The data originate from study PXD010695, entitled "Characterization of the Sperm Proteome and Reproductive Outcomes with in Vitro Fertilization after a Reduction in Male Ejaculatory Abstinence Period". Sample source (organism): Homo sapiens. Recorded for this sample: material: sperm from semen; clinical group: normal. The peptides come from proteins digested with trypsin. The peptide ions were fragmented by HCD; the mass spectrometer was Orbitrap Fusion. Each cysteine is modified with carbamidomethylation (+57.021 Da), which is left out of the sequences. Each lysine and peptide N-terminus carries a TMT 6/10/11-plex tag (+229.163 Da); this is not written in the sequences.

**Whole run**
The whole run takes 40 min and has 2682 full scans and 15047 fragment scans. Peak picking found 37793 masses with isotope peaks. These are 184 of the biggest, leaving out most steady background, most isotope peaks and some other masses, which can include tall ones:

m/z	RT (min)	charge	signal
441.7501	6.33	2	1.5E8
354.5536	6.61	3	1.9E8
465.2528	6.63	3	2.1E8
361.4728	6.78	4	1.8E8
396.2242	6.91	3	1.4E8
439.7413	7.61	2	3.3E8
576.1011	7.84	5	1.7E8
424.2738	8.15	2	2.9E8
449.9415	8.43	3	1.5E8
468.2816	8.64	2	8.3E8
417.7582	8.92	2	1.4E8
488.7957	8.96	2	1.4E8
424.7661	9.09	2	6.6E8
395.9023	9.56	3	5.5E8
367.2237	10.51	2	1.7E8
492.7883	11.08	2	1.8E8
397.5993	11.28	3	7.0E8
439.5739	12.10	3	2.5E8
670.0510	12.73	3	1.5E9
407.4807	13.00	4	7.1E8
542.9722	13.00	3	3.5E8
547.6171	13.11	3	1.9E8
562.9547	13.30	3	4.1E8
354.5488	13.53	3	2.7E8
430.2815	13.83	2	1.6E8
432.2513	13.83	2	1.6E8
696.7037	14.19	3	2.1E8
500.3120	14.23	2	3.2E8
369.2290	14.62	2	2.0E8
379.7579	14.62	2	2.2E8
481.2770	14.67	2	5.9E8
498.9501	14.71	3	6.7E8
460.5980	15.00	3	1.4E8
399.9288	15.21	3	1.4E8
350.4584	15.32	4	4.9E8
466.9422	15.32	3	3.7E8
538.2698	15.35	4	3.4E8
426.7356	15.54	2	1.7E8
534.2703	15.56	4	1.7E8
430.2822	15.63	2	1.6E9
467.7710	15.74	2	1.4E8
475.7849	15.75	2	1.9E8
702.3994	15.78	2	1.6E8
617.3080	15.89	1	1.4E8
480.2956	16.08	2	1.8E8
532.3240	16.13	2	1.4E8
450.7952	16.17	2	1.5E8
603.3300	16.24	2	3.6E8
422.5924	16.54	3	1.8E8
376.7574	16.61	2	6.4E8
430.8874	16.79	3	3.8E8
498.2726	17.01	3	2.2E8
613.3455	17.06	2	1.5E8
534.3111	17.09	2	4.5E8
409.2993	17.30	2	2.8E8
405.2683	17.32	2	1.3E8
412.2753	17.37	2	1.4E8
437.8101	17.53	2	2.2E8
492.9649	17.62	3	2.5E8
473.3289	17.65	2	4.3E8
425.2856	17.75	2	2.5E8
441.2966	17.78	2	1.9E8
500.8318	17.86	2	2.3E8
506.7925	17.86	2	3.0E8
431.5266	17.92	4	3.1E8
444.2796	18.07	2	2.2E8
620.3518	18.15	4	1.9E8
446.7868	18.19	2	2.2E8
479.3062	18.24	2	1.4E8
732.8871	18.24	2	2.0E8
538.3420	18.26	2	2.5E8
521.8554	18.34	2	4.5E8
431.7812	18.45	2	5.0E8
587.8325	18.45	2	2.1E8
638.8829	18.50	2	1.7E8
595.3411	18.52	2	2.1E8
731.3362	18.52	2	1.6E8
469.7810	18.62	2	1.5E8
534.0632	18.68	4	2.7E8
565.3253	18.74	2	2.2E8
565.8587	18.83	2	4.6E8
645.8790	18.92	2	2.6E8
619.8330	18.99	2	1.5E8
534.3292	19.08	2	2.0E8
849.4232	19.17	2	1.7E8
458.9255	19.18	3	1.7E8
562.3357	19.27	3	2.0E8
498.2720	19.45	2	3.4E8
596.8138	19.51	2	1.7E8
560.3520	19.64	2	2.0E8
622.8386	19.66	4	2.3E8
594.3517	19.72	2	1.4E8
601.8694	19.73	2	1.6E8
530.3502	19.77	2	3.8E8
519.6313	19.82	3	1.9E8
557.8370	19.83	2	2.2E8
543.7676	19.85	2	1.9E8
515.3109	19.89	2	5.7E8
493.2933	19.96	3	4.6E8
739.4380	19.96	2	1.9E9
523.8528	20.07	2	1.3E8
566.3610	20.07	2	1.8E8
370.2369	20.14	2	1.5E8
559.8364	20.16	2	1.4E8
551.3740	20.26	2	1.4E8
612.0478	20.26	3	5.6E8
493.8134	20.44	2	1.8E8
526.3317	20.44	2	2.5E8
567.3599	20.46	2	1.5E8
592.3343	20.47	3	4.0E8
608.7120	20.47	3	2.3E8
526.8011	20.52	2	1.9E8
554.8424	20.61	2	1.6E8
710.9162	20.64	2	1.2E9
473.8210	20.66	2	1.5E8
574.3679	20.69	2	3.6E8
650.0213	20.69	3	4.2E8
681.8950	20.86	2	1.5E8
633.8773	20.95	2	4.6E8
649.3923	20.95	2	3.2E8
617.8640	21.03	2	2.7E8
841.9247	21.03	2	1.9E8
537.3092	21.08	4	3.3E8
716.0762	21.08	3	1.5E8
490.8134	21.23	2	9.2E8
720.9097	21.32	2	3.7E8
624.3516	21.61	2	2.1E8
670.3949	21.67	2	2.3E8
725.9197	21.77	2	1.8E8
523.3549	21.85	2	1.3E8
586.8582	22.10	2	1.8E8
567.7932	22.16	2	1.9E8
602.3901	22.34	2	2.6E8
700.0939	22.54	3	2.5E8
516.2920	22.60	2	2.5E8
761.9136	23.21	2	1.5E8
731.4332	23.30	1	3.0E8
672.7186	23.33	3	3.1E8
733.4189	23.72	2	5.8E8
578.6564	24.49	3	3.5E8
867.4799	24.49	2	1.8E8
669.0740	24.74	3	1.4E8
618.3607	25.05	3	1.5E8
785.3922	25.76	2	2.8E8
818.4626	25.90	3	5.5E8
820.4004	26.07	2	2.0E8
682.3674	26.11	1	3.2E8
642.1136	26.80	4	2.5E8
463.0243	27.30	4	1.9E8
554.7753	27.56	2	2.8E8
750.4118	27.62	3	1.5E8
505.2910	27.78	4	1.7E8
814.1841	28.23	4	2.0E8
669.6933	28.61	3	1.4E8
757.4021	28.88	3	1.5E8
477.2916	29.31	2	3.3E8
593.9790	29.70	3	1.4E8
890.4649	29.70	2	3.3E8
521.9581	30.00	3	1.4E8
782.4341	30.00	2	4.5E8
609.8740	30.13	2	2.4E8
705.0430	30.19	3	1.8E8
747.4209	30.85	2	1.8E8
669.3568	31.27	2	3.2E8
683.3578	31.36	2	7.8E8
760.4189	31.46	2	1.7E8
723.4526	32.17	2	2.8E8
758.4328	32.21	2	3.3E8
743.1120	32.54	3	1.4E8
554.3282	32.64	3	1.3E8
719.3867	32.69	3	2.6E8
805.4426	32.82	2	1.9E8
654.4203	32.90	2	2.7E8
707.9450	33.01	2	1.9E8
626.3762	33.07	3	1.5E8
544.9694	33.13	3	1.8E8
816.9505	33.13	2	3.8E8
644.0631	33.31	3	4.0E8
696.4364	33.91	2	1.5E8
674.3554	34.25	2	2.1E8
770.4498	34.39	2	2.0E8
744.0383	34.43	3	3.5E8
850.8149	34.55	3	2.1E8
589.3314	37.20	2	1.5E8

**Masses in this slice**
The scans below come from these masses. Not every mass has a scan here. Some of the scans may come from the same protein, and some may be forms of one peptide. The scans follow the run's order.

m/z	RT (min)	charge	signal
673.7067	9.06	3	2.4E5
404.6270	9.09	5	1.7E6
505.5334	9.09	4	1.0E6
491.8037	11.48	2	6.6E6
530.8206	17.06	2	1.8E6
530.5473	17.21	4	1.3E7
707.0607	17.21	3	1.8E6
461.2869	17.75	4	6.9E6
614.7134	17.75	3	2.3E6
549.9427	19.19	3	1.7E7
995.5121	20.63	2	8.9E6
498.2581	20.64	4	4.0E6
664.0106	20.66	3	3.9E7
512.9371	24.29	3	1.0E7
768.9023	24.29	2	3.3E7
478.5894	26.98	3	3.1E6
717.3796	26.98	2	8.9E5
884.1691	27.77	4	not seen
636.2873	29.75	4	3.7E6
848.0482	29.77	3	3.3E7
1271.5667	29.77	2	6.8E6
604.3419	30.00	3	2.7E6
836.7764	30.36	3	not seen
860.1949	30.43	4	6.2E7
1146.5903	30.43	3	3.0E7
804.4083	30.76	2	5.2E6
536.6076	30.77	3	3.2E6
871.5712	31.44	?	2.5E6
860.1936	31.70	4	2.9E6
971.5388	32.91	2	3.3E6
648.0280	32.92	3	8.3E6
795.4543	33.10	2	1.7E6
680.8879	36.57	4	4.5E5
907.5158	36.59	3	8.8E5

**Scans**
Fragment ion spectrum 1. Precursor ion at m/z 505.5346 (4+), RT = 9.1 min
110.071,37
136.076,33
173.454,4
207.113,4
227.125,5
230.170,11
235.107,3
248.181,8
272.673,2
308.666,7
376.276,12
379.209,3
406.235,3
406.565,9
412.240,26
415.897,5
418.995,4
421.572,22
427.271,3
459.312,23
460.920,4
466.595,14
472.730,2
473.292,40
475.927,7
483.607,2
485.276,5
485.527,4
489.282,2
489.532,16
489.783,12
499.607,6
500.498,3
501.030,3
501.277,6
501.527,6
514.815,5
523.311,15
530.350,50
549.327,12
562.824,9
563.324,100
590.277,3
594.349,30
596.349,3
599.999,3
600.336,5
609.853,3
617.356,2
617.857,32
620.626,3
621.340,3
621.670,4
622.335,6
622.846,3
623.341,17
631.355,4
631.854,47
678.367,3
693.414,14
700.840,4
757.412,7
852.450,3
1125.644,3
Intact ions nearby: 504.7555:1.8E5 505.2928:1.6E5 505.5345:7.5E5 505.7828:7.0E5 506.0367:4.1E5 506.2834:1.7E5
Fragment assignments: y(1) +K = 376.276, y(2) +M[Oxidation] = 523.311, y(3) +A = 594.349, y(4) +Y = 757.412, y(4)(2+) = 379.209, b(3)(2+) +HKE = 427.271, b(6) +TGN = 1125.644, b(6)(2+) = 563.324, b(7)(2+) +H = 631.854, b(7)(3+) = 421.572, b(8)(3+) +Y = 475.927, b(9)(3+) +A = 499.607, y(2)-CH4SO = 459.312, y(3)-CH4SO = 530.350, y(4)-CH4SO = 693.414, b(7)-H2O(2+) = 622.846, b(7)-NH3(2+) = 623.341, p-CH4SO(4+) = 489.532, p-H2O(4+) = 501.030, p-NH3(4+) = 501.277, internal YA-CO = 207.113, internal YA = 235.107, H immonium = 110.071, Y immonium = 136.076, cleaved tag = 230.170, p-CH4SO(4+) 13C = 489.783, p-NH3(4+) 13C = 501.527
Best hit: HKETGNHYAM[Oxidation]K, 0.90

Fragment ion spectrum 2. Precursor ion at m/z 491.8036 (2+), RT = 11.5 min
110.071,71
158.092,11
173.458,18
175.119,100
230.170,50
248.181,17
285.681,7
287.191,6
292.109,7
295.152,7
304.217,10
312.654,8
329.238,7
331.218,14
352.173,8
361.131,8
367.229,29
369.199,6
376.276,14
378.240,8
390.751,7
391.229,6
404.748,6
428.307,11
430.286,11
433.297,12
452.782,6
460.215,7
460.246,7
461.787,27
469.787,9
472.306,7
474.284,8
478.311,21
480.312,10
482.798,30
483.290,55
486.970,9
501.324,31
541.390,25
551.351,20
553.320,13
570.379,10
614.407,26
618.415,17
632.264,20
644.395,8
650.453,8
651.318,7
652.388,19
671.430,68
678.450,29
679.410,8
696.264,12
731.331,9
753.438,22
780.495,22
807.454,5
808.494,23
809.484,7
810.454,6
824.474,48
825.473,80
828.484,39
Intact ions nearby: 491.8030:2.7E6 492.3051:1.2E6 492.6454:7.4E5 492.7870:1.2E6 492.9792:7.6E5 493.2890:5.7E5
Fragment assignments: y(1) +R = 175.119, y(3) +GH = 369.199, y(5) +AL = 553.320, y(6) +V = 652.388, b(1) +T = 331.218, b(2) +V = 430.286, b(3) +A = 501.324, b(4) +L = 614.407, b(5) +G = 671.430, b(6) +H = 808.494, b(6)(2+) = 404.748, y(1)-NH3 = 158.092, y(2)-NH3 = 295.152, y(3)-NH3 = 352.173, a(6) = 780.495, p-H2O(2+) = 482.798, p-NH3(2+) = 483.290, H immonium = 110.071, cleaved tag = 230.170
Best hit: TVALGHR, 0.99

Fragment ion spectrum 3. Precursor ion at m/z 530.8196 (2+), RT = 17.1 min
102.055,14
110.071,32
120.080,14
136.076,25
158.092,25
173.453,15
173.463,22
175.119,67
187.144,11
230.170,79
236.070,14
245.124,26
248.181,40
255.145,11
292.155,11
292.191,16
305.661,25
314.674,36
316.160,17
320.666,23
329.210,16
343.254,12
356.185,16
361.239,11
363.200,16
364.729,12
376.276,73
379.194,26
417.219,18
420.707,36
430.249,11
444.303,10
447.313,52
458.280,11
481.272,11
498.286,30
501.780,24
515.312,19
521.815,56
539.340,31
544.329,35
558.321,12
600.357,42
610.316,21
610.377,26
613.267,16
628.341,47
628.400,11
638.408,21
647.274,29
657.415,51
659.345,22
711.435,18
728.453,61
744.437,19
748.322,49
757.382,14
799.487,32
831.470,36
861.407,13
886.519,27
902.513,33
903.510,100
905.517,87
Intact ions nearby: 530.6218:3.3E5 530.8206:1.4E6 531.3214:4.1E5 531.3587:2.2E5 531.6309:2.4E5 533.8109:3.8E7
Fragment assignments: y(1) +R = 175.119, y(8) = 744.437, b(4) = 544.329, b(5) +L = 657.415, b(6) +A = 728.453, b(7) +A = 799.487, b(8) +S = 886.519, y(1)-NH3 = 158.092, y(2)-NH3 = 245.124, y(3)-NH3 = 316.160, p-H2O(2+) = 521.815, cleaved tag = 230.170
Best hit: SGGLLAASR, 0.99

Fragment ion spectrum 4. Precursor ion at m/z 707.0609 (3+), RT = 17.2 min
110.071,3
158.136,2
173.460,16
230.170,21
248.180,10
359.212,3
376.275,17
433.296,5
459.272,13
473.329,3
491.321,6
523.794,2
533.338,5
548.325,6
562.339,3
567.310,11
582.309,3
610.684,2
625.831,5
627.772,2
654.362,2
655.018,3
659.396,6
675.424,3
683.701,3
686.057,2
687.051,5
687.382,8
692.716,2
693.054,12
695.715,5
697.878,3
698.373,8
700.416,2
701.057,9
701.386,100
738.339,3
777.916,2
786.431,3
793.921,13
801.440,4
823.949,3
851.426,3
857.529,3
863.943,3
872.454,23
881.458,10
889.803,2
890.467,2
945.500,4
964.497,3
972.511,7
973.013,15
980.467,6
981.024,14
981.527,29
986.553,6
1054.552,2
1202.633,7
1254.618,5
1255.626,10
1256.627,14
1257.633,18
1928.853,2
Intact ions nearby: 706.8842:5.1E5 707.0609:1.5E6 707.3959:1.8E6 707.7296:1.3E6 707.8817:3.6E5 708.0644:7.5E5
Fragment assignments: y(1) +K = 376.275, y(3) +GD = 548.325, y(6)(2+) +VNR = 459.272, y(7)(2+) +E = 523.794, y(8)(2+) +S = 567.310, y(12)(2+) = 793.921, b(2) +FR = 533.338, b(5) +PLN = 857.529, b(6) +E = 986.553, b(8) +SE = 1202.633, b(11)(2+) +VNR = 786.431, b(13)(2+) +GD = 872.454, y(5)-NH3 = 801.440, b(11)-NH3(2+) = 777.916, b(13)-NH3(2+) = 863.943, p-H2O(3+) = 701.057, p-NH3(3+) = 701.386, cleaved tag = 230.170
Best hit: FRPLNESEVNRGDK, 0.99

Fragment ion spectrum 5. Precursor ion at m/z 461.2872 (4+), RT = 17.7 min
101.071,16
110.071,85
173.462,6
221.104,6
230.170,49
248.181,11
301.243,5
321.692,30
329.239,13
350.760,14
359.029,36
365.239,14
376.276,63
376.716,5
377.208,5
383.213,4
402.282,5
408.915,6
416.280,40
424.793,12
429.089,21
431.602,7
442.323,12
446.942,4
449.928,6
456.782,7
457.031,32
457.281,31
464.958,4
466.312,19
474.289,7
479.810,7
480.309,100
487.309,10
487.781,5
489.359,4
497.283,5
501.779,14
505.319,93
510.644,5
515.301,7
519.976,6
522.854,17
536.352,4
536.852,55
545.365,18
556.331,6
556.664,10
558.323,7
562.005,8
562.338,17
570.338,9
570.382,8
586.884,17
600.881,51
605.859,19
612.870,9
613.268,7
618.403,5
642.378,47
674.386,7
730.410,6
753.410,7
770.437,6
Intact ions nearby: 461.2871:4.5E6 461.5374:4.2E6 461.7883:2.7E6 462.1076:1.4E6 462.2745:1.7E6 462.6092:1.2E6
Fragment assignments: y(1) +K = 376.276, y(2) +E = 505.319, y(3) +H = 642.378, y(3)(2+) = 321.692, y(4) +Q = 770.437, b(2)(2+) +KL = 350.760, b(3)(2+) +M = 416.280, b(4)(2+) +Q = 480.309, b(5)(2+) +L = 536.852, b(6)(2+) +Q = 600.881, y(2)-H2O = 487.309, y(4)-NH3 = 753.410, y(4)-H2O(2+) = 376.716, y(4)-NH3(2+) = 377.208, y(6)-H2O(2+) = 497.283, p-H2O(4+) = 456.782, p-NH3(4+) = 457.031, Q immonium = 101.071, H immonium = 110.071, cleaved tag = 230.170, p-NH3(4+) 13C = 457.281
Best hit: KLMQLQHEK, 0.99

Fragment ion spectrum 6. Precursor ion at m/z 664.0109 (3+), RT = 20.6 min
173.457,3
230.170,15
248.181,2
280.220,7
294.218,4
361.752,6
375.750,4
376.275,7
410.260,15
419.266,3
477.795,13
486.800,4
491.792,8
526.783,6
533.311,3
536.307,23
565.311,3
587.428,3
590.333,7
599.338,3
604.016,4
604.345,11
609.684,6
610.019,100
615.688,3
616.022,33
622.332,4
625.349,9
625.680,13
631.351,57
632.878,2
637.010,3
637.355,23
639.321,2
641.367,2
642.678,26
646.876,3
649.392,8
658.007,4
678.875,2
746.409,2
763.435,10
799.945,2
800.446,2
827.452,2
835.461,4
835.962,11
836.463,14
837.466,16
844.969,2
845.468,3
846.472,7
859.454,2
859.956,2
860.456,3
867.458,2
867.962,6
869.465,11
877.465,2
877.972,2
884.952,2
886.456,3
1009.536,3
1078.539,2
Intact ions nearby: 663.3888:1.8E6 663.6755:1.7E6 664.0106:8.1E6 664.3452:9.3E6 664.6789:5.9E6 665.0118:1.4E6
Fragment assignments: y(1) +K = 376.275, y(2) +C = 536.307, y(3) +I = 649.392, y(4) +N = 763.435, b(1) +K = 587.428, b(1)(2+) = 294.218, b(2)(2+) +Y = 375.750, y(4)-NH3 = 746.409, y(5)-CH4SO = 846.472, y(6)-CH4SO = 1009.536, b(3)-H3PO4(2+) = 410.260, b(4)-H3PO4(2+) = 491.792, b(5)-H3PO4(2+) = 565.311, b(6)-H3PO4(2+) = 622.332, b(7)-H3PO4(2+) = 678.875, p-H3PO4(3+) = 631.351, p-CH4SO(3+) = 642.678, p-H2O(3+) = 658.007, cleaved tag = 230.170
Best hit: KYS[Phospho]YM[Oxidation]NICK, 0.99

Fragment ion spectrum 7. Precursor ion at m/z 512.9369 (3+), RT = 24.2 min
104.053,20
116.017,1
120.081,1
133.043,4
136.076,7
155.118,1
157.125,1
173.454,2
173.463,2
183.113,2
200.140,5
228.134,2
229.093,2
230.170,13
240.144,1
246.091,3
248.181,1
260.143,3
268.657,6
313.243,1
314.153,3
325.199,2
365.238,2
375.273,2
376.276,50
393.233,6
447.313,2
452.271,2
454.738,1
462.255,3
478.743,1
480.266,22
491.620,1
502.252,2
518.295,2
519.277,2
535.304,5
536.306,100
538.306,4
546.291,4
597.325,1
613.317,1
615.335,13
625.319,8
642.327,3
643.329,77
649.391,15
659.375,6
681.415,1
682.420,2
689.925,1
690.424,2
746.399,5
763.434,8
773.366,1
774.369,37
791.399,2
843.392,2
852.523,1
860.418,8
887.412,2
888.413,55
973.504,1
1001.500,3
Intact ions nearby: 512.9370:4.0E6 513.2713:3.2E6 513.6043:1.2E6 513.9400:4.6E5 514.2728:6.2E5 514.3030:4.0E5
Relative to scan 6, the neutral mass is about 453.22 Da lighter. Recurring here: that scan's y(1), y(2), y(3) and y(4).
Fragment assignments: y(1) +K = 376.276, y(2) +C = 536.306, y(2)(2+) = 268.657, y(3) +I = 649.391, y(3)(2+) = 325.199, y(4) +N = 763.434, b(1) +Y = 393.233, b(2) +S = 480.266, b(3) +Y = 643.329, b(4) +M = 774.369, b(5) +N = 888.413, b(6) +I = 1001.500, y(2)-H2O = 518.295, y(2)-NH3 = 519.277, y(2)-NH3(2+) = 260.143, b(2)-H2O = 462.255, b(3)-H2O = 625.319, a(1) = 365.238, a(2) = 452.271, a(3) = 615.335, a(5) = 860.418, a(6) = 973.504, internal NI-CO = 200.140, internal NI = 228.134, internal MN = 246.091, M immonium = 104.053, C(cam) immonium = 133.043, Y immonium = 136.076, cleaved tag = 230.170
Best hit: YSYMNICK, 0.99

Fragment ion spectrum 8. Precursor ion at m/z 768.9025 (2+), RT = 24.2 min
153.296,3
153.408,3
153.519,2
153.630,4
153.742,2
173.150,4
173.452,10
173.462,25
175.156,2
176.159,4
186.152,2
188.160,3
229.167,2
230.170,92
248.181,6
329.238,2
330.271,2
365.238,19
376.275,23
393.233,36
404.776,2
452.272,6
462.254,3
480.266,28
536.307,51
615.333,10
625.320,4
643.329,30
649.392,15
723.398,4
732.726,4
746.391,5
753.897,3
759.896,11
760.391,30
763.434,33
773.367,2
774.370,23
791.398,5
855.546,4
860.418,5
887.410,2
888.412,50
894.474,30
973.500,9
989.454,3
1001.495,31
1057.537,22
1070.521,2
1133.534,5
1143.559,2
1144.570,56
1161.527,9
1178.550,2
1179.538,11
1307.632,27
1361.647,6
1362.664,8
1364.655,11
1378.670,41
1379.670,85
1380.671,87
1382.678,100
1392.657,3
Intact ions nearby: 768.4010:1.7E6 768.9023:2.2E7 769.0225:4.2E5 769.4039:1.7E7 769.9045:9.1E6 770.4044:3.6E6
The same neutral mass as scan 7, at another charge and at about the same time. Shared peaks include scan 7's b(3), b(4), b(5), b(6), y(1), y(2), y(3) and y(4).
Fragment assignments: y(1) +K = 376.275, y(2) +C = 536.307, y(3) +I = 649.392, y(4) +N = 763.434, y(5) +M = 894.474, y(6) +Y = 1057.537, y(7) +S = 1144.570, b(1) +Y = 393.233, b(2) +S = 480.266, b(3) +Y = 643.329, b(4) +M = 774.370, b(5) +N = 888.412, b(6) +I = 1001.495, b(7) +C = 1161.527, b(2)-H2O = 462.254, b(3)-H2O = 625.320, a(1) = 365.238, a(2) = 452.272, a(3) = 615.333, a(5) = 860.418, a(6) = 973.500, a(7) = 1133.534, p-H2O(2+) = 759.896, p-NH3(2+) = 760.391, cleaved tag = 230.170
Best hit: YSYMNICK, 0.99

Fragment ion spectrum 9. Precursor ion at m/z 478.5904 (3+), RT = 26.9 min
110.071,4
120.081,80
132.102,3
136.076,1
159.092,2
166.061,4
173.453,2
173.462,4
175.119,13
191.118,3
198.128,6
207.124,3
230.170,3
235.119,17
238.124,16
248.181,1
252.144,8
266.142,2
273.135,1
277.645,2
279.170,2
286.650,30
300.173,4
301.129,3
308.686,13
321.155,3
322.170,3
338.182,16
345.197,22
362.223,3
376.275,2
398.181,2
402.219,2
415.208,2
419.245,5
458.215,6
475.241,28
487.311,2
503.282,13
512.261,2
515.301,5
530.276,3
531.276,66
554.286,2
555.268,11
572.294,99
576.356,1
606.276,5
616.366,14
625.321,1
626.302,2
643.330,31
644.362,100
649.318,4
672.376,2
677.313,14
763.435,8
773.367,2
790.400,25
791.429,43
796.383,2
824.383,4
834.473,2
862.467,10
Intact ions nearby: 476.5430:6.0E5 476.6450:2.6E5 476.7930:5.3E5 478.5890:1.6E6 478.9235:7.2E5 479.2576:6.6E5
Fragment assignments: y(1) +R = 175.119, y(2) +Y = 338.182, y(3) +H = 475.241, y(3)(2+) = 238.124, y(4) +P = 572.294, y(4)(2+) = 286.650, y(5) +A = 643.330, y(5)(2+) = 322.170, y(6) +F = 790.400, b(1) +D = 345.197, b(2) +W = 531.276, b(3) +L = 644.362, b(4) +F = 791.429, b(5) +A = 862.467, y(2)-NH3 = 321.155, y(3)-NH3 = 458.215, y(4)-H2O = 554.286, y(4)-NH3 = 555.268, y(5)-NH3 = 626.302, y(6)-NH3 = 773.367, a(2) = 503.282, a(3) = 616.366, a(4) = 763.435, a(5) = 834.473, internal PH-CO = 207.124, internal PH = 235.119, internal HY-CO = 273.135, internal WL = 300.173, internal HY = 301.129, internal PHY = 398.181, H immonium = 110.071, F immonium = 120.081, Y immonium = 136.076, W immonium = 159.092, cleaved tag = 230.170
Best hit: DWLFAPHYR, 0.99

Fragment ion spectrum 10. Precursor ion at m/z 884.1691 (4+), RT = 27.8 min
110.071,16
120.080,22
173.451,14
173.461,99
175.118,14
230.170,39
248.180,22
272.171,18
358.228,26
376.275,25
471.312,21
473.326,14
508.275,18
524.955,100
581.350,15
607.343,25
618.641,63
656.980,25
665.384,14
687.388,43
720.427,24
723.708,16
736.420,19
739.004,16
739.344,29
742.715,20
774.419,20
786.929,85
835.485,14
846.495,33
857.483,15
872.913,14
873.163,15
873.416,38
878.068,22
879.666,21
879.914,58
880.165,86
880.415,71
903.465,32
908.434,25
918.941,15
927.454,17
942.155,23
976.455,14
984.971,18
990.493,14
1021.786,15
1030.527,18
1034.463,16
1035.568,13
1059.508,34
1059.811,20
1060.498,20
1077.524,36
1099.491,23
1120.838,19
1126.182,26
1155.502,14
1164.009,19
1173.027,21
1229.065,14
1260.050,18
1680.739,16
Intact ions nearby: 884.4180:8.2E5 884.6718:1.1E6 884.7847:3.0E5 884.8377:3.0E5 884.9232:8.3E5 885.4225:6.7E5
Fragment assignments: y(1) +R = 175.118, y(2) +P = 272.171, y(9)(2+) = 508.275, y(15)(2+) = 927.454, y(15)(3+) = 618.641, y(16)(2+) +D = 984.971, y(16)(3+) = 656.980, y(18)(3+) +MD = 739.004, y(20)(2+) +LE = 1229.065, y(26)(3+) = 1021.786, b(1) +Q = 358.228, b(2) +L = 471.312, b(4) +SE = 687.388, b(5) +S = 774.419, b(6) +E = 903.465, b(7) +S = 990.493, b(8) +S = 1077.524, b(13) = 1680.739, b(19)(2+) = 1260.050, y(5)-NH3 = 581.350, y(15)-NH3(2+) = 918.941, y(16)-NH3(2+) = 976.455, y(18)-NH3(2+) = 1099.491, y(19)-NH3(2+) = 1164.009, b(8)-H2O = 1059.508, b(8)-NH3 = 1060.498, p-H2O(4+) = 879.666, p-NH3(4+) = 879.914, F immonium = 120.080, cleaved tag = 230.170, y(18)(3+) 13C = 739.344, p-NH3(4+) 13C = 880.165, p-NH3(4+) 13C2 = 880.415
Best hit: QLSESESSLEMDDERYFNEMSAQGLRPR, 0.90

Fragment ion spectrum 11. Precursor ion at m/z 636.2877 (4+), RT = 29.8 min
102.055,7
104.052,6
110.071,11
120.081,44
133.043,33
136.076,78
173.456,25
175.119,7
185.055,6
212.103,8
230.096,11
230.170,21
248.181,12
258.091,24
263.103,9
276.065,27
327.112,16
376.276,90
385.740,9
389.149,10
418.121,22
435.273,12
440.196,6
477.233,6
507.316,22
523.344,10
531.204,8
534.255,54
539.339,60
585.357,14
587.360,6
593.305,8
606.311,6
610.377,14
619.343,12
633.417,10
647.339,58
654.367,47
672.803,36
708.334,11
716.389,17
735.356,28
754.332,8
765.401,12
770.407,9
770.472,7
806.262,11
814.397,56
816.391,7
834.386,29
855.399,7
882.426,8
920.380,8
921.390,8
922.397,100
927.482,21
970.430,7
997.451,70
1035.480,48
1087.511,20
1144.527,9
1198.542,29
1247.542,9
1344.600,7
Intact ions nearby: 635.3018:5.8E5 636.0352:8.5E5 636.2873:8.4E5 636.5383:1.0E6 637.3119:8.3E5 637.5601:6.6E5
Fragment assignments: y(1) +K = 376.276, y(2) +Y = 539.339, y(3) +D = 654.367, y(4) +C = 814.397, y(5) +L = 927.482, y(6) +C = 1087.511, y(7) +C = 1247.542, y(8) +P = 1344.600, y(8)(2+) = 672.803, y(9)(2+) +Y = 754.332, b(2) +SC = 477.233, b(3) +G = 534.255, b(4) +L = 647.339, b(6) +CD = 922.397, b(7) +L = 1035.480, b(8) +Y = 1198.542, a(4) = 619.343, internal PC-CO = 230.096, internal PC = 258.091, internal CD = 276.065, internal LCD = 389.149, internal PCC = 418.121, internal PCCL = 531.204, internal PCCLCD = 806.262, C(cam) immonium = 133.043, Y immonium = 136.076, cleaved tag = 230.170
Best hit: SCGLCDLYPCCLCDYK, 0.99
Probably co-isolated: ICDTDYIQYPNYCSFK [z=4] - y(2) = 523.344, y(3) = 610.377, y(4) = 770.407, b(5) = 834.386, b(6) = 997.451

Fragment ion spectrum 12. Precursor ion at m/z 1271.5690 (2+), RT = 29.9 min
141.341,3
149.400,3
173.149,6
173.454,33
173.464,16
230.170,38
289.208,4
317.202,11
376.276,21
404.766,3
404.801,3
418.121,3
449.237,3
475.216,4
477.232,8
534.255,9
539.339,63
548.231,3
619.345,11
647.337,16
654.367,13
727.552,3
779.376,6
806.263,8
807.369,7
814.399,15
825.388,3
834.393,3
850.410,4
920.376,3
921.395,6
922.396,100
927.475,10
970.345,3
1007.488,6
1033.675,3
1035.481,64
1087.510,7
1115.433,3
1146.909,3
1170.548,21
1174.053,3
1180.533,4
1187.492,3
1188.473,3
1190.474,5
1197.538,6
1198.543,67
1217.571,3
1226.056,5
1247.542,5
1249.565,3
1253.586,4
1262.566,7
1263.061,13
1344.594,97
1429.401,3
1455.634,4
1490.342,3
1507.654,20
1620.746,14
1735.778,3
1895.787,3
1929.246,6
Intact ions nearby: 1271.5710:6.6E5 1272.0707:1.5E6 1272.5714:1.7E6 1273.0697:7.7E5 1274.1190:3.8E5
The same neutral mass as scan 11, at another charge and at about the same time. The peaks in common include scan 11's y(1), y(2), y(3), y(4), y(5), y(6), y(7) and y(8).
Fragment assignments: y(1) +K = 376.276, y(2) +Y = 539.339, y(3) +D = 654.367, y(4) +C = 814.399, y(5) +L = 927.475, y(6) +C = 1087.510, y(7) +C = 1247.542, y(8) +P = 1344.594, y(9) +Y = 1507.654, y(10) +L = 1620.746, y(11) +D = 1735.778, y(12) +C = 1895.787, b(1) +S = 317.202, b(2) +C = 477.232, b(3) +G = 534.255, b(4) +L = 647.337, b(5) +C = 807.369, b(6) +D = 922.396, b(7) +L = 1035.481, b(8) +Y = 1198.543, b(10) +PC = 1455.634, b(8)-H2O = 1180.533, a(1) = 289.208, a(2) = 449.237, a(4) = 619.345, a(5) = 779.376, a(7) = 1007.488, a(8) = 1170.548, p-H2O(2+) = 1262.566, p-NH3(2+) = 1263.061, internal PCC = 418.121, internal PCCLCD = 806.263, cleaved tag = 230.170
Best hit: SCGLCDLYPCCLCDYK, 0.99

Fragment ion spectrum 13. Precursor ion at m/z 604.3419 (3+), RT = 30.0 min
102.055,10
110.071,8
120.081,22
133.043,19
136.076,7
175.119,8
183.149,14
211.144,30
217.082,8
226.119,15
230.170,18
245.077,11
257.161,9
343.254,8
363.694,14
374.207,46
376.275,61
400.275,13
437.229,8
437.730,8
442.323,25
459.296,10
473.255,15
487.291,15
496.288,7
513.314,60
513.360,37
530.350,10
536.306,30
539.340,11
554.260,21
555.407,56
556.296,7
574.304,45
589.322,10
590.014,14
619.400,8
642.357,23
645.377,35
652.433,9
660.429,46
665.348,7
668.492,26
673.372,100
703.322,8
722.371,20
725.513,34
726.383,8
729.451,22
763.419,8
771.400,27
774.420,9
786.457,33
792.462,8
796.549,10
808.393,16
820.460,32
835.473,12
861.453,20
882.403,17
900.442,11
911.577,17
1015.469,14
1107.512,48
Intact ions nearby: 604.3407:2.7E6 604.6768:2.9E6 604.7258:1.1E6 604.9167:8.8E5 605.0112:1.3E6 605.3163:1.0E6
Fragment assignments: y(1) +R = 175.119, y(4) +PQL = 513.314, y(4)(2+) = 257.161, y(5) +E = 642.357, y(6) +E = 771.400, y(7) +E = 900.442, y(8) +D = 1015.469, b(1) +L = 343.254, b(2) +V = 442.323, b(3) +L = 555.407, b(4) +L = 668.492, b(5) +G = 725.513, b(6) +A = 796.549, b(7) +D = 911.577, y(4)-NH3 = 496.288, E immonium = 102.055, cleaved tag = 230.170
Best hit: LVLLGADEEEPQLR, 0.99

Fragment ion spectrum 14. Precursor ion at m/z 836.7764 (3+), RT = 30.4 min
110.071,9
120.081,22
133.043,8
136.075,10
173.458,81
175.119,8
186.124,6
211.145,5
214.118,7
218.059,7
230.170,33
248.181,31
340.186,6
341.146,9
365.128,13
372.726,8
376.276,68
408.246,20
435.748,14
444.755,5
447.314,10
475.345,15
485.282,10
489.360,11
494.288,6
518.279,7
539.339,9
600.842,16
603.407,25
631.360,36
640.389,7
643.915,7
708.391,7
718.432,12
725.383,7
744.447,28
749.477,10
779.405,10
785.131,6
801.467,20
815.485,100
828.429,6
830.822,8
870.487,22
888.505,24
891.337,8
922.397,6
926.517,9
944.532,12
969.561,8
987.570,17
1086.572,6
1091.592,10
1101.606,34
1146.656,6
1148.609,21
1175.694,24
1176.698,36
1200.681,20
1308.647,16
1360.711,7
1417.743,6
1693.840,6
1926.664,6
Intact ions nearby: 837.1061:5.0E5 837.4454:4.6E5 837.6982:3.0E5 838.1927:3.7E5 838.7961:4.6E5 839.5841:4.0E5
Fragment assignments: y(1) +K = 376.276, y(2) +V = 475.345, y(3) +Q = 603.407, y(4) +D = 718.432, y(5) +P = 815.485, y(5)(2+) = 408.246, y(6) +E = 944.532, y(7) +F = 1091.592, y(8) +G = 1148.609, y(9) +C = 1308.647, b(3) +SSN = 518.279, b(4) +I = 631.360, b(5) +L = 744.447, b(6) +G = 801.467, b(7) +S = 888.505, b(8) +V = 987.570, b(9) +N = 1101.606, b(10) +V = 1200.681, b(11) +C = 1360.711, b(12) +G = 1417.743, b(14) +FE = 1693.840, y(6)-H2O = 926.517, b(7)-H2O = 870.487, b(8)-H2O = 969.561, internal VN-CO = 186.124, internal VN = 214.118, internal CG = 218.059, internal PDQ = 341.146, internal CGF = 365.128, F immonium = 120.081, C(cam) immonium = 133.043, cleaved tag = 230.170
Best hit: SSNILGSVNVCGFEPDQVK, 0.99

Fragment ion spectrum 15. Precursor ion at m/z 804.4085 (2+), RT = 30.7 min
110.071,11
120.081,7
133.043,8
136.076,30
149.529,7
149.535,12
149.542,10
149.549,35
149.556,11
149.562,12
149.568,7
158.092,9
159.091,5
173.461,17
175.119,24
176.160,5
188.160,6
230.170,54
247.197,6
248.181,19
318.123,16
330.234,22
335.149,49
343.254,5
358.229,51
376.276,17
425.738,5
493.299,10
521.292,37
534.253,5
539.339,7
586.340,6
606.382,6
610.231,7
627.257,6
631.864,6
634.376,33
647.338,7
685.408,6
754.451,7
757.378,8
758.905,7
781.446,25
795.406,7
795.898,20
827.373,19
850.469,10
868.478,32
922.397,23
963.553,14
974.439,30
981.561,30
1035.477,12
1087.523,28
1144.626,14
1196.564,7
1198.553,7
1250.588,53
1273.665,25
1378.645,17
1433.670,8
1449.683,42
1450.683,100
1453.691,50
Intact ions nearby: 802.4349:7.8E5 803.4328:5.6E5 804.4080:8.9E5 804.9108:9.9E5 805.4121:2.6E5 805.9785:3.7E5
Fragment assignments: y(1) +R = 175.119, y(2) +C = 335.149, y(4) +YE = 627.257, y(6) +SL = 827.373, y(7) +F = 974.439, y(8) +L = 1087.523, y(9) +Y = 1250.588, b(1) +Q = 358.229, b(2) +Y = 521.292, b(3) +L = 634.376, b(4) +F = 781.446, b(5) +S = 868.478, b(6) +L = 981.561, b(7) +Y = 1144.626, b(8) +E = 1273.665, y(1)-NH3 = 158.092, y(2)-NH3 = 318.123, y(4)-NH3 = 610.231, b(5)-H2O = 850.469, b(6)-H2O = 963.553, a(1) = 330.234, a(2) = 493.299, a(3) = 606.382, p-H2O(2+) = 795.406, p-NH3(2+) = 795.898, F immonium = 120.081, C(cam) immonium = 133.043, Y immonium = 136.076, cleaved tag = 230.170
Best hit: QYLFSLYECR, 0.99

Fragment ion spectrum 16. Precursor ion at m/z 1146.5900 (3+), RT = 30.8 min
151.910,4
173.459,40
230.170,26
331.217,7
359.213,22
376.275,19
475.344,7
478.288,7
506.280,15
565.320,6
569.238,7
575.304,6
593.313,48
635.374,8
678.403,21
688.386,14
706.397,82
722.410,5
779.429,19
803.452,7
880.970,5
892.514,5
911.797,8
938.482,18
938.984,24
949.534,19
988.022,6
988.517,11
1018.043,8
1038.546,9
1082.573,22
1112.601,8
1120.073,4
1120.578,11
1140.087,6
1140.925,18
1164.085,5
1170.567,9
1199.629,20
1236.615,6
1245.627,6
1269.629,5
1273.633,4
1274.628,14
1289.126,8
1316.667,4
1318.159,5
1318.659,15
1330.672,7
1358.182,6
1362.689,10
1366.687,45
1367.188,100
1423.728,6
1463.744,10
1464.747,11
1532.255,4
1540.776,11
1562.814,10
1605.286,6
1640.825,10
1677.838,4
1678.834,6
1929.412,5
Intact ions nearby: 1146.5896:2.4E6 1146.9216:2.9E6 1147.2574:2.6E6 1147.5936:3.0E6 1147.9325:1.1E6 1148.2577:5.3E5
Fragment assignments: y(1) +K = 376.275, y(2) +V = 475.344, y(3) +C = 635.374, y(4) +S = 722.410, y(5) +G = 779.429, y(6) +L = 892.514, y(7) +G = 949.534, y(8) +Y = 1112.601, y(9) +S = 1199.629, y(10) +Y = 1362.689, y(11) +T = 1463.744, y(12) +V = 1562.814, y(13) +D = 1677.838, y(14)(2+) +K = 1018.043, y(15)(2+) +E = 1082.573, y(16)(2+) +D = 1140.087, y(18)(2+) +CV = 1269.629, y(19)(2+) +P = 1318.159, y(20)(2+) +P = 1366.687, b(1) +E = 359.213, b(2) +F = 506.280, b(3) +S = 593.313, b(4) +L = 706.397, b(5) +P = 803.452, b(9) = 1274.628, b(11)(2+) +EK = 880.970, b(12)(2+) +D = 938.482, b(13)(2+) +V = 988.022, b(14)(2+) +T = 1038.546, b(15)(2+) +Y = 1120.073, b(18)(2+) +SYG = 1273.633, y(20)-NH3(2+) = 1358.182, b(3)-H2O = 575.304, b(4)-H2O = 688.386, b(17)-NH3(2+) = 1236.615, a(1) = 331.217, a(2) = 478.288, a(3) = 565.320, a(4) = 678.403, p-NH3(3+) = 1140.925, internal PPCVD = 569.238, cleaved tag = 230.170, b(12)(2+) 13C = 938.984, b(13)(2+) 13C = 988.517, b(15)(2+) 13C = 1120.578, y(19)(2+) 13C = 1318.659, y(20)(2+) 13C = 1367.188, y(11) 13C = 1464.747, y(13) 13C = 1678.834
Best hit: EFSLPPCVDEKDVTYSYGLGSCVK, 0.99

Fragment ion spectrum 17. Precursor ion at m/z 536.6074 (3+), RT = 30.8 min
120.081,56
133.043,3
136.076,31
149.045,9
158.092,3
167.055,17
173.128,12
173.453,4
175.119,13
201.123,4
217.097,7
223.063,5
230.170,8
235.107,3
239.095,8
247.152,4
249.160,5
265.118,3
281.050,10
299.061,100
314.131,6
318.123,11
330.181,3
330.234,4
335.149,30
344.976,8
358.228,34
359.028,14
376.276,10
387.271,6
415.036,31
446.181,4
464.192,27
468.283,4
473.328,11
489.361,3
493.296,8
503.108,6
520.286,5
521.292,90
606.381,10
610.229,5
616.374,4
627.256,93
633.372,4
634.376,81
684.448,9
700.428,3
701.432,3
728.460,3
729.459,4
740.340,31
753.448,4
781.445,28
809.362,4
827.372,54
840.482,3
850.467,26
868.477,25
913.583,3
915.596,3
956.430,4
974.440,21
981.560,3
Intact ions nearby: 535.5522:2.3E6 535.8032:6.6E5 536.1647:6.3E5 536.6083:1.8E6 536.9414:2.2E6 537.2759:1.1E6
The same neutral mass as scan 15, at another charge and at about the same time. The peaks in common include scan 15's b(4), b(5), b(6), y(1), y(2), y(4), y(6) and y(7).
Fragment assignments: y(1) +R = 175.119, y(2) +C = 335.149, y(3) +E = 464.192, y(4) +Y = 627.256, y(4)(2+) = 314.131, y(5) +L = 740.340, y(6) +S = 827.372, y(7) +F = 974.440, b(1) +Q = 358.228, b(2) +Y = 521.292, b(3) +L = 634.376, b(4) +F = 781.445, b(5) +S = 868.477, b(6) +L = 981.560, y(1)-NH3 = 158.092, y(2)-NH3 = 318.123, y(3)-H2O = 446.181, y(4)-NH3 = 610.229, y(6)-H2O = 809.362, y(7)-H2O = 956.430, b(5)-H2O = 850.467, a(1) = 330.234, a(2) = 493.296, a(3) = 606.381, a(4) = 753.448, a(5) = 840.482, internal SL-CO = 173.128, internal SL = 201.123, internal FS-H2O = 217.097, internal FS = 235.107, F immonium = 120.081, C(cam) immonium = 133.043, Y immonium = 136.076, cleaved tag = 230.170
Best hit: QYLFSLYECR, 0.99

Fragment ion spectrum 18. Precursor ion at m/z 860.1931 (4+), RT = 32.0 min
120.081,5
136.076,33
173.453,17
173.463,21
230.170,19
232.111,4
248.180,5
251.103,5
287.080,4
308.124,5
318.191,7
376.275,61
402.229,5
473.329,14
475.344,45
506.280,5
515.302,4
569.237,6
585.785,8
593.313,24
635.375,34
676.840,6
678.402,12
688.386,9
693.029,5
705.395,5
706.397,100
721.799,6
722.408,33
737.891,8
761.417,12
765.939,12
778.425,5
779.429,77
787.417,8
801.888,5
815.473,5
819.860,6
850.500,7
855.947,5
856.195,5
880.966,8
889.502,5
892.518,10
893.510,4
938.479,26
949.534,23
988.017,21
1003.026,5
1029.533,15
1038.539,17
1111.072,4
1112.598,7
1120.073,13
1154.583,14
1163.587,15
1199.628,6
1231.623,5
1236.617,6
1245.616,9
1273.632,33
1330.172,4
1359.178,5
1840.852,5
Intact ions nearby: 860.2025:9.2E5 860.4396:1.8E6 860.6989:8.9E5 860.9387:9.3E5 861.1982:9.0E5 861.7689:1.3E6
The same neutral mass as scan 16, at another charge. The peaks in common include that scan's y(2), y(3), y(4), y(5), y(6), y(7), y(8) and y(9).
Fragment assignments: y(1) +K = 376.275, y(2) +V = 475.344, y(3) +C = 635.375, y(3)(2+) = 318.191, y(4) +S = 722.408, y(5) +G = 779.429, y(6) +L = 892.518, y(7) +G = 949.534, y(8) +Y = 1112.598, y(9) +S = 1199.628, b(2) +EF = 506.280, b(3) +S = 593.313, b(4) +L = 706.397, b(11)(2+) = 880.966, b(12)(2+) +D = 938.479, b(13)(2+) +V = 988.017, b(14)(2+) +T = 1038.539, b(15)(2+) +Y = 1120.073, b(16)(2+) +S = 1163.587, b(18)(2+) +YG = 1273.632, b(19)(2+) +L = 1330.172, y(5)-H2O = 761.417, b(4)-H2O = 688.386, b(14)-H2O(2+) = 1029.533, b(15)-H2O(2+) = 1111.072, b(16)-H2O(2+) = 1154.583, a(4) = 678.402, internal YS = 251.103, internal SYG = 308.124, internal PPCVD = 569.237, F immonium = 120.081, Y immonium = 136.076, cleaved tag = 230.170
Best hit: EFSLPPCVDEKDVTYSYGLGSCVK, 0.99

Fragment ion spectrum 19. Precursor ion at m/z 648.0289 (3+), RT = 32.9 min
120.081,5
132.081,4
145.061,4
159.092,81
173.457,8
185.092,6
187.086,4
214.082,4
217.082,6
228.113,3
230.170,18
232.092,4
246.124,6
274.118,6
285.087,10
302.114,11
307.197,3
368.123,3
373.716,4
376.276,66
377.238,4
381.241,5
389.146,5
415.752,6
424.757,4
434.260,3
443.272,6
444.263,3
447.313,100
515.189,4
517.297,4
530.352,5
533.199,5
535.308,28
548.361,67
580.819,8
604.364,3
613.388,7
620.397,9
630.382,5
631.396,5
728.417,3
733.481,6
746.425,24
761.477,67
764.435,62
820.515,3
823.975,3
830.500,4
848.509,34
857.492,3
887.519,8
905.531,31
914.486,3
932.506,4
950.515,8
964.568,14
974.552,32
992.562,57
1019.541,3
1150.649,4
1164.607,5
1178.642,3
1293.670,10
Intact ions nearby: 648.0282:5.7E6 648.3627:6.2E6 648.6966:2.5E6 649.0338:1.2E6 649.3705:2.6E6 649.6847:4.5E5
Fragment assignments: y(1) +K = 376.276, y(2) +A = 447.313, y(3) +T = 548.361, y(5) +DT = 764.435, y(6) +W = 950.515, b(1) +F = 377.238, b(2) +G = 434.260, b(3) +T = 535.308, b(5) +LL = 761.477, b(6) +S = 848.509, b(7) +G = 905.531, b(8) +S = 992.562, b(9) +W = 1178.642, b(10) +D = 1293.670, y(3)-H2O = 530.352, y(4)-H2O = 631.396, y(5)-H2O = 746.425, y(5)-H2O(2+) = 373.716, y(6)-H2O = 932.506, y(7)-H2O = 1019.541, b(3)-H2O = 517.297, b(4)-H2O = 630.382, b(6)-H2O = 830.500, b(7)-H2O = 887.519, b(8)-H2O = 974.552, a(5) = 733.481, a(6) = 820.515, a(8) = 964.568, a(9) = 1150.649, internal SG = 145.061, internal SGS-H2O = 214.082, internal DT = 217.082, internal SGS = 232.092, internal SW-CO = 246.124, internal SW = 274.118, internal WD = 302.114, internal SWD = 389.146, F immonium = 120.081, W immonium = 159.092, cleaved tag = 230.170
Best hit: FGTLLSGSWDTTAK, 0.99

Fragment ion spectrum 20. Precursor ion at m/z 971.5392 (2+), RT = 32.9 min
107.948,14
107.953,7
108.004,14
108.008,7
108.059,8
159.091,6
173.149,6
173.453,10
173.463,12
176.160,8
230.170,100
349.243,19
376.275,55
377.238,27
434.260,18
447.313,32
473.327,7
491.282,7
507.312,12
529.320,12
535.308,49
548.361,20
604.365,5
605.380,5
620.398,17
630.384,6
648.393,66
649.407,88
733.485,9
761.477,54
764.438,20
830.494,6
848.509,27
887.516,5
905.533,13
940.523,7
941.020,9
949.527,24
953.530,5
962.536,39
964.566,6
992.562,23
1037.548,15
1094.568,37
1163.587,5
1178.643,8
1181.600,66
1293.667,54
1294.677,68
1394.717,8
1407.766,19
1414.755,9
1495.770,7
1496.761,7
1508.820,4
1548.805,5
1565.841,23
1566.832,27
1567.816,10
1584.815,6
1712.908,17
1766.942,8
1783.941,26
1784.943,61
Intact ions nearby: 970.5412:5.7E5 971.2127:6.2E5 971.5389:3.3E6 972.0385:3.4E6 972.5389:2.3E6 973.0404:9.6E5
The same neutral mass as scan 19, at another charge and at about the same time. The peaks in common include scan 19's b(7), b(8), b(9), b(10), y(1), y(2), y(3) and y(5).
Fragment assignments: y(1) +K = 376.275, y(2) +A = 447.313, y(3) +T = 548.361, y(4) +T = 649.407, y(5) +D = 764.438, y(7) +SW = 1037.548, y(8) +G = 1094.568, y(9) +S = 1181.600, y(10) +L = 1294.677, y(11) +L = 1407.766, y(12) +T = 1508.820, y(13) +G = 1565.841, b(1) +F = 377.238, b(2) +G = 434.260, b(3) +T = 535.308, b(4) +L = 648.393, b(5) +L = 761.477, b(6) +S = 848.509, b(7) +G = 905.533, b(8) +S = 992.562, b(9) +W = 1178.643, b(10) +D = 1293.667, b(11) +T = 1394.717, b(12) +T = 1495.770, y(9)-H2O = 1163.587, b(4)-H2O = 630.384, b(6)-H2O = 830.494, b(7)-H2O = 887.516, b(13)-H2O = 1548.805, a(1) = 349.243, a(3) = 507.312, a(4) = 620.398, a(5) = 733.485, a(8) = 964.566, p-H2O(2+) = 962.536, W immonium = 159.091, cleaved tag = 230.170, b(12) 13C = 1496.761, y(13) 13C = 1566.832
Best hit: FGTLLSGSWDTTAK, 0.99

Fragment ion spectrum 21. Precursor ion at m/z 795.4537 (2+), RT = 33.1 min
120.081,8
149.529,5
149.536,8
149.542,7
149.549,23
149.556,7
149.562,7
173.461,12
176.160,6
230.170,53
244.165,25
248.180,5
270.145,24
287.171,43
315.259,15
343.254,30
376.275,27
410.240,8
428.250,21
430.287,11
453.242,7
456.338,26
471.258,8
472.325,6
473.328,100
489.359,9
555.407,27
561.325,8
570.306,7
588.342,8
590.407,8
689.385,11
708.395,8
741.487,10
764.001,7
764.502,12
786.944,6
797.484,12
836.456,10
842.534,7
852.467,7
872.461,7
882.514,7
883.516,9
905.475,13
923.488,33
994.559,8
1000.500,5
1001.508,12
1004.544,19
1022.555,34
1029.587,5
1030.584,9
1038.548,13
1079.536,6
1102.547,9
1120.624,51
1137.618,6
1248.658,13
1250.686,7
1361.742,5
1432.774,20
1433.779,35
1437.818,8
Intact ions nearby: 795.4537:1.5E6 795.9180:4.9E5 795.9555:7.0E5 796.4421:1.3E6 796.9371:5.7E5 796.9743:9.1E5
Fragment assignments: y(1) +K = 376.275, y(2) +L = 489.359, y(3) +T = 590.407, y(5) +YE = 882.514, y(6) +F = 1029.587, b(1) +L = 343.254, b(2) +S = 430.287, b(3) +M = 561.325, b(4) +F = 708.395, b(6) +YE = 1000.500, a(1) = 315.259, p-NH3(2+) = 786.944, F immonium = 120.081, cleaved tag = 230.170
Best hit: LSMFYETLK, 0.99

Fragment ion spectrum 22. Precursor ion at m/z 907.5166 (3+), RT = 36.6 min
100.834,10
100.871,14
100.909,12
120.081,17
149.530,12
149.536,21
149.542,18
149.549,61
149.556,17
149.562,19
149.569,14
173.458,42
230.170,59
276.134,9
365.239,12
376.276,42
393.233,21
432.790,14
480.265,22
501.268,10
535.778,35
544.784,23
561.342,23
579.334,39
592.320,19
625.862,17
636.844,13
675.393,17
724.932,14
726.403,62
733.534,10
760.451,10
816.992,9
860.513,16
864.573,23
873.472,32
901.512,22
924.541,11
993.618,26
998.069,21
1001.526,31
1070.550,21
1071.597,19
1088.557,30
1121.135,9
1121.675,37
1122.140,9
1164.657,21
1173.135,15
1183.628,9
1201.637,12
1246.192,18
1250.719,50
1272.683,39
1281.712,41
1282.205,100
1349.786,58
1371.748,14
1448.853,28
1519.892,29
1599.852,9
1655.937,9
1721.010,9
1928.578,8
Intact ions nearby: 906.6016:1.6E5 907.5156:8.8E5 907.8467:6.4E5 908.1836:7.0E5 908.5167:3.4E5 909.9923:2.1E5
Fragment assignments: y(1) +K = 376.276, y(2) +K = 733.534, y(3) +M = 864.573, y(3)(2+) = 432.790, y(4) +E = 993.618, y(5) +Q = 1121.675, y(5)(2+) = 561.342, y(6) +E = 1250.719, y(6)(2+) = 625.862, y(7) +V = 1349.786, y(7)(2+) = 675.393, y(8) +V = 1448.853, y(8)(2+) = 724.932, y(9) +A = 1519.892, y(9)(2+) = 760.451, y(10)(2+) +L = 816.992, y(11)(2+) +S = 860.513, y(12)(2+) +Q = 924.541, y(13)(2+) +F = 998.069, y(14)(2+) +F = 1071.597, y(15)(2+) +V = 1121.135, y(16)(2+) +S = 1164.657, b(1) +Y = 393.233, b(2) +S = 480.265, b(3) +V = 579.334, b(4) +F = 726.403, b(5) +F = 873.472, b(6) +Q = 1001.526, b(7) +S = 1088.557, b(8) +L = 1201.637, b(9) +A = 1272.683, b(10) +V = 1371.748, b(12) +VE = 1599.852, b(16)(2+) = 1173.135, b(7)-H2O = 1070.550, b(8)-H2O = 1183.628, a(1) = 365.239, p-H2O(3+) = 901.512, internal FQ = 276.134, F immonium = 120.081, cleaved tag = 230.170
Best hit: YSVFFQSLAVVEQEMKK, 0.99

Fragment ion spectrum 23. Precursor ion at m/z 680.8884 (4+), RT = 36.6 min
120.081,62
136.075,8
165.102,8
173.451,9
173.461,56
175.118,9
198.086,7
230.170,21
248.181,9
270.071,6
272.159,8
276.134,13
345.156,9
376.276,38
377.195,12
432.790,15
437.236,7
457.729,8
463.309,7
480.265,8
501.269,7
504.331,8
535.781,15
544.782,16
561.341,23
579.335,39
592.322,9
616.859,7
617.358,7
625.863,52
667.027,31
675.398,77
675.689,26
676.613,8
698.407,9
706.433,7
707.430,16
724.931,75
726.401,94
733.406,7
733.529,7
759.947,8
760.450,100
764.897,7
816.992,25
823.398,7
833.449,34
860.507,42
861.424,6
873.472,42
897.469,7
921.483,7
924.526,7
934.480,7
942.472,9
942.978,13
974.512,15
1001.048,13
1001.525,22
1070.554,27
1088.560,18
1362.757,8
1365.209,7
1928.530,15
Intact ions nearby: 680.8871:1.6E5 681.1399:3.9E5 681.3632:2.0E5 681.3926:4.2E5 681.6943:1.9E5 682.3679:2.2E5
The same neutral mass as scan 22, at another charge and at about the same time. Recurring here: scan 22's y(3)(2+), y(5)(2+), y(6)(2+), y(7)(2+), y(8)(2+), y(9)(2+), y(10)(2+) and y(11)(2+).
Fragment assignments: y(1) +K = 376.276, y(2) +K = 733.529, y(3)(2+) +M = 432.790, y(5)(2+) +QE = 561.341, y(6)(2+) +E = 625.863, y(7)(2+) +V = 675.398, y(8)(2+) +V = 724.931, y(9)(2+) +A = 760.450, y(10)(2+) +L = 816.992, y(11)(2+) +S = 860.507, b(2) +YS = 480.265, b(3) +V = 579.335, b(4) +F = 726.401, b(5) +F = 873.472, b(6) +Q = 1001.525, b(7) +S = 1088.560, y(6)-H2O(2+) = 616.859, b(7)-H2O = 1070.554, a(4) = 698.407, internal SLA = 272.159, internal FQ = 276.134, F immonium = 120.081, Y immonium = 136.075, cleaved tag = 230.170, y(6)-H2O(2+) 13C = 617.358
Best hit: YSVFFQSLAVVEQEMKK, 0.99

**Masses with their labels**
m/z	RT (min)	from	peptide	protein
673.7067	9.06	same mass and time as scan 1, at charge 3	HKETGNHYAM[Oxidation]K	PRKACA
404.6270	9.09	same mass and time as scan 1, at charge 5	HKETGNHYAM[Oxidation]K	PRKACA
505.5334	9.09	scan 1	HKETGNHYAM[Oxidation]K	PRKACA
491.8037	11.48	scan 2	TVALGHR	PSMD6
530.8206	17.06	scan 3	SGGLLAASR	PSMD8
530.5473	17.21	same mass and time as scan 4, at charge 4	FRPLNESEVNRGDK	KIF5B
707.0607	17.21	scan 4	FRPLNESEVNRGDK	KIF5B
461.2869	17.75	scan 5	KLMQLQHEK	CCDC6
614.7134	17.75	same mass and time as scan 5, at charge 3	KLMQLQHEK	CCDC6
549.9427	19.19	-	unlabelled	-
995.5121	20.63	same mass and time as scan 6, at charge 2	KYS[Phospho]YM[Oxidation]NICK	ODF1
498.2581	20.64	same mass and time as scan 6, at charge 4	KYS[Phospho]YM[Oxidation]NICK	ODF1
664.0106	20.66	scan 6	KYS[Phospho]YM[Oxidation]NICK	ODF1
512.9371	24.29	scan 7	YSYMNICK	ODF1
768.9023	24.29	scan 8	YSYMNICK	ODF1
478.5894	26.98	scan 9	DWLFAPHYR	PSMD6
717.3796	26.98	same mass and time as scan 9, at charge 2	DWLFAPHYR	PSMD6
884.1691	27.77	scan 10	QLSESESSLEMDDERYFNEMSAQGLRPR	CCDC6
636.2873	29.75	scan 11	SCGLCDLYPCCLCDYK	ODF1
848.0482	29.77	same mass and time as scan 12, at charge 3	SCGLCDLYPCCLCDYK	ODF1
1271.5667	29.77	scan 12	SCGLCDLYPCCLCDYK	ODF1
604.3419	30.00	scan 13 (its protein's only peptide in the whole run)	LVLLGADEEEPQLR	THTPA (rests on one peptide)
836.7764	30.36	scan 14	SSNILGSVNVCGFEPDQVK	ODF1
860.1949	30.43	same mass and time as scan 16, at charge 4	EFSLPPCVDEKDVTYSYGLGSCVK	ODF1
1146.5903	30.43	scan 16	EFSLPPCVDEKDVTYSYGLGSCVK	ODF1
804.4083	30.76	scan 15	QYLFSLYECR	PSMD6
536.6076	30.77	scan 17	QYLFSLYECR	PSMD6
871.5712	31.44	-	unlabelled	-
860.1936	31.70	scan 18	EFSLPPCVDEKDVTYSYGLGSCVK	ODF1
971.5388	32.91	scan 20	FGTLLSGSWDTTAK	PLAA
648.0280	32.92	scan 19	FGTLLSGSWDTTAK	PLAA
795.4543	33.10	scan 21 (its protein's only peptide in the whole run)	LSMFYETLK	PATJ (rests on one peptide)
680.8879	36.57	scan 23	YSVFFQSLAVVEQEMKK	PSMD6
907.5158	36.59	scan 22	YSVFFQSLAVVEQEMKK	PSMD6

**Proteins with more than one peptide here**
- Scans 2, 9, 15, 17, 22 and 23: 4 peptides of 26S proteasome non-ATPase regulatory subunit 6 (PSMD6, Q15008). These scans cover residues 131-137 and 258-293 of its 389 residues.
- Scans 5 and 10: 2 peptides of Coiled-coil domain-containing protein 6 (CCDC6, Q16204). These scans cover residues 148-156 and 321-348 of its 474 residues.
- Scans 6, 7, 8, 11, 12, 14, 16 and 18: 5 peptides of Outer dense fiber protein 1 (ODF1, Q14990). These scans cover residues 64-79, 122-140 and 165-197 of its 250 residues.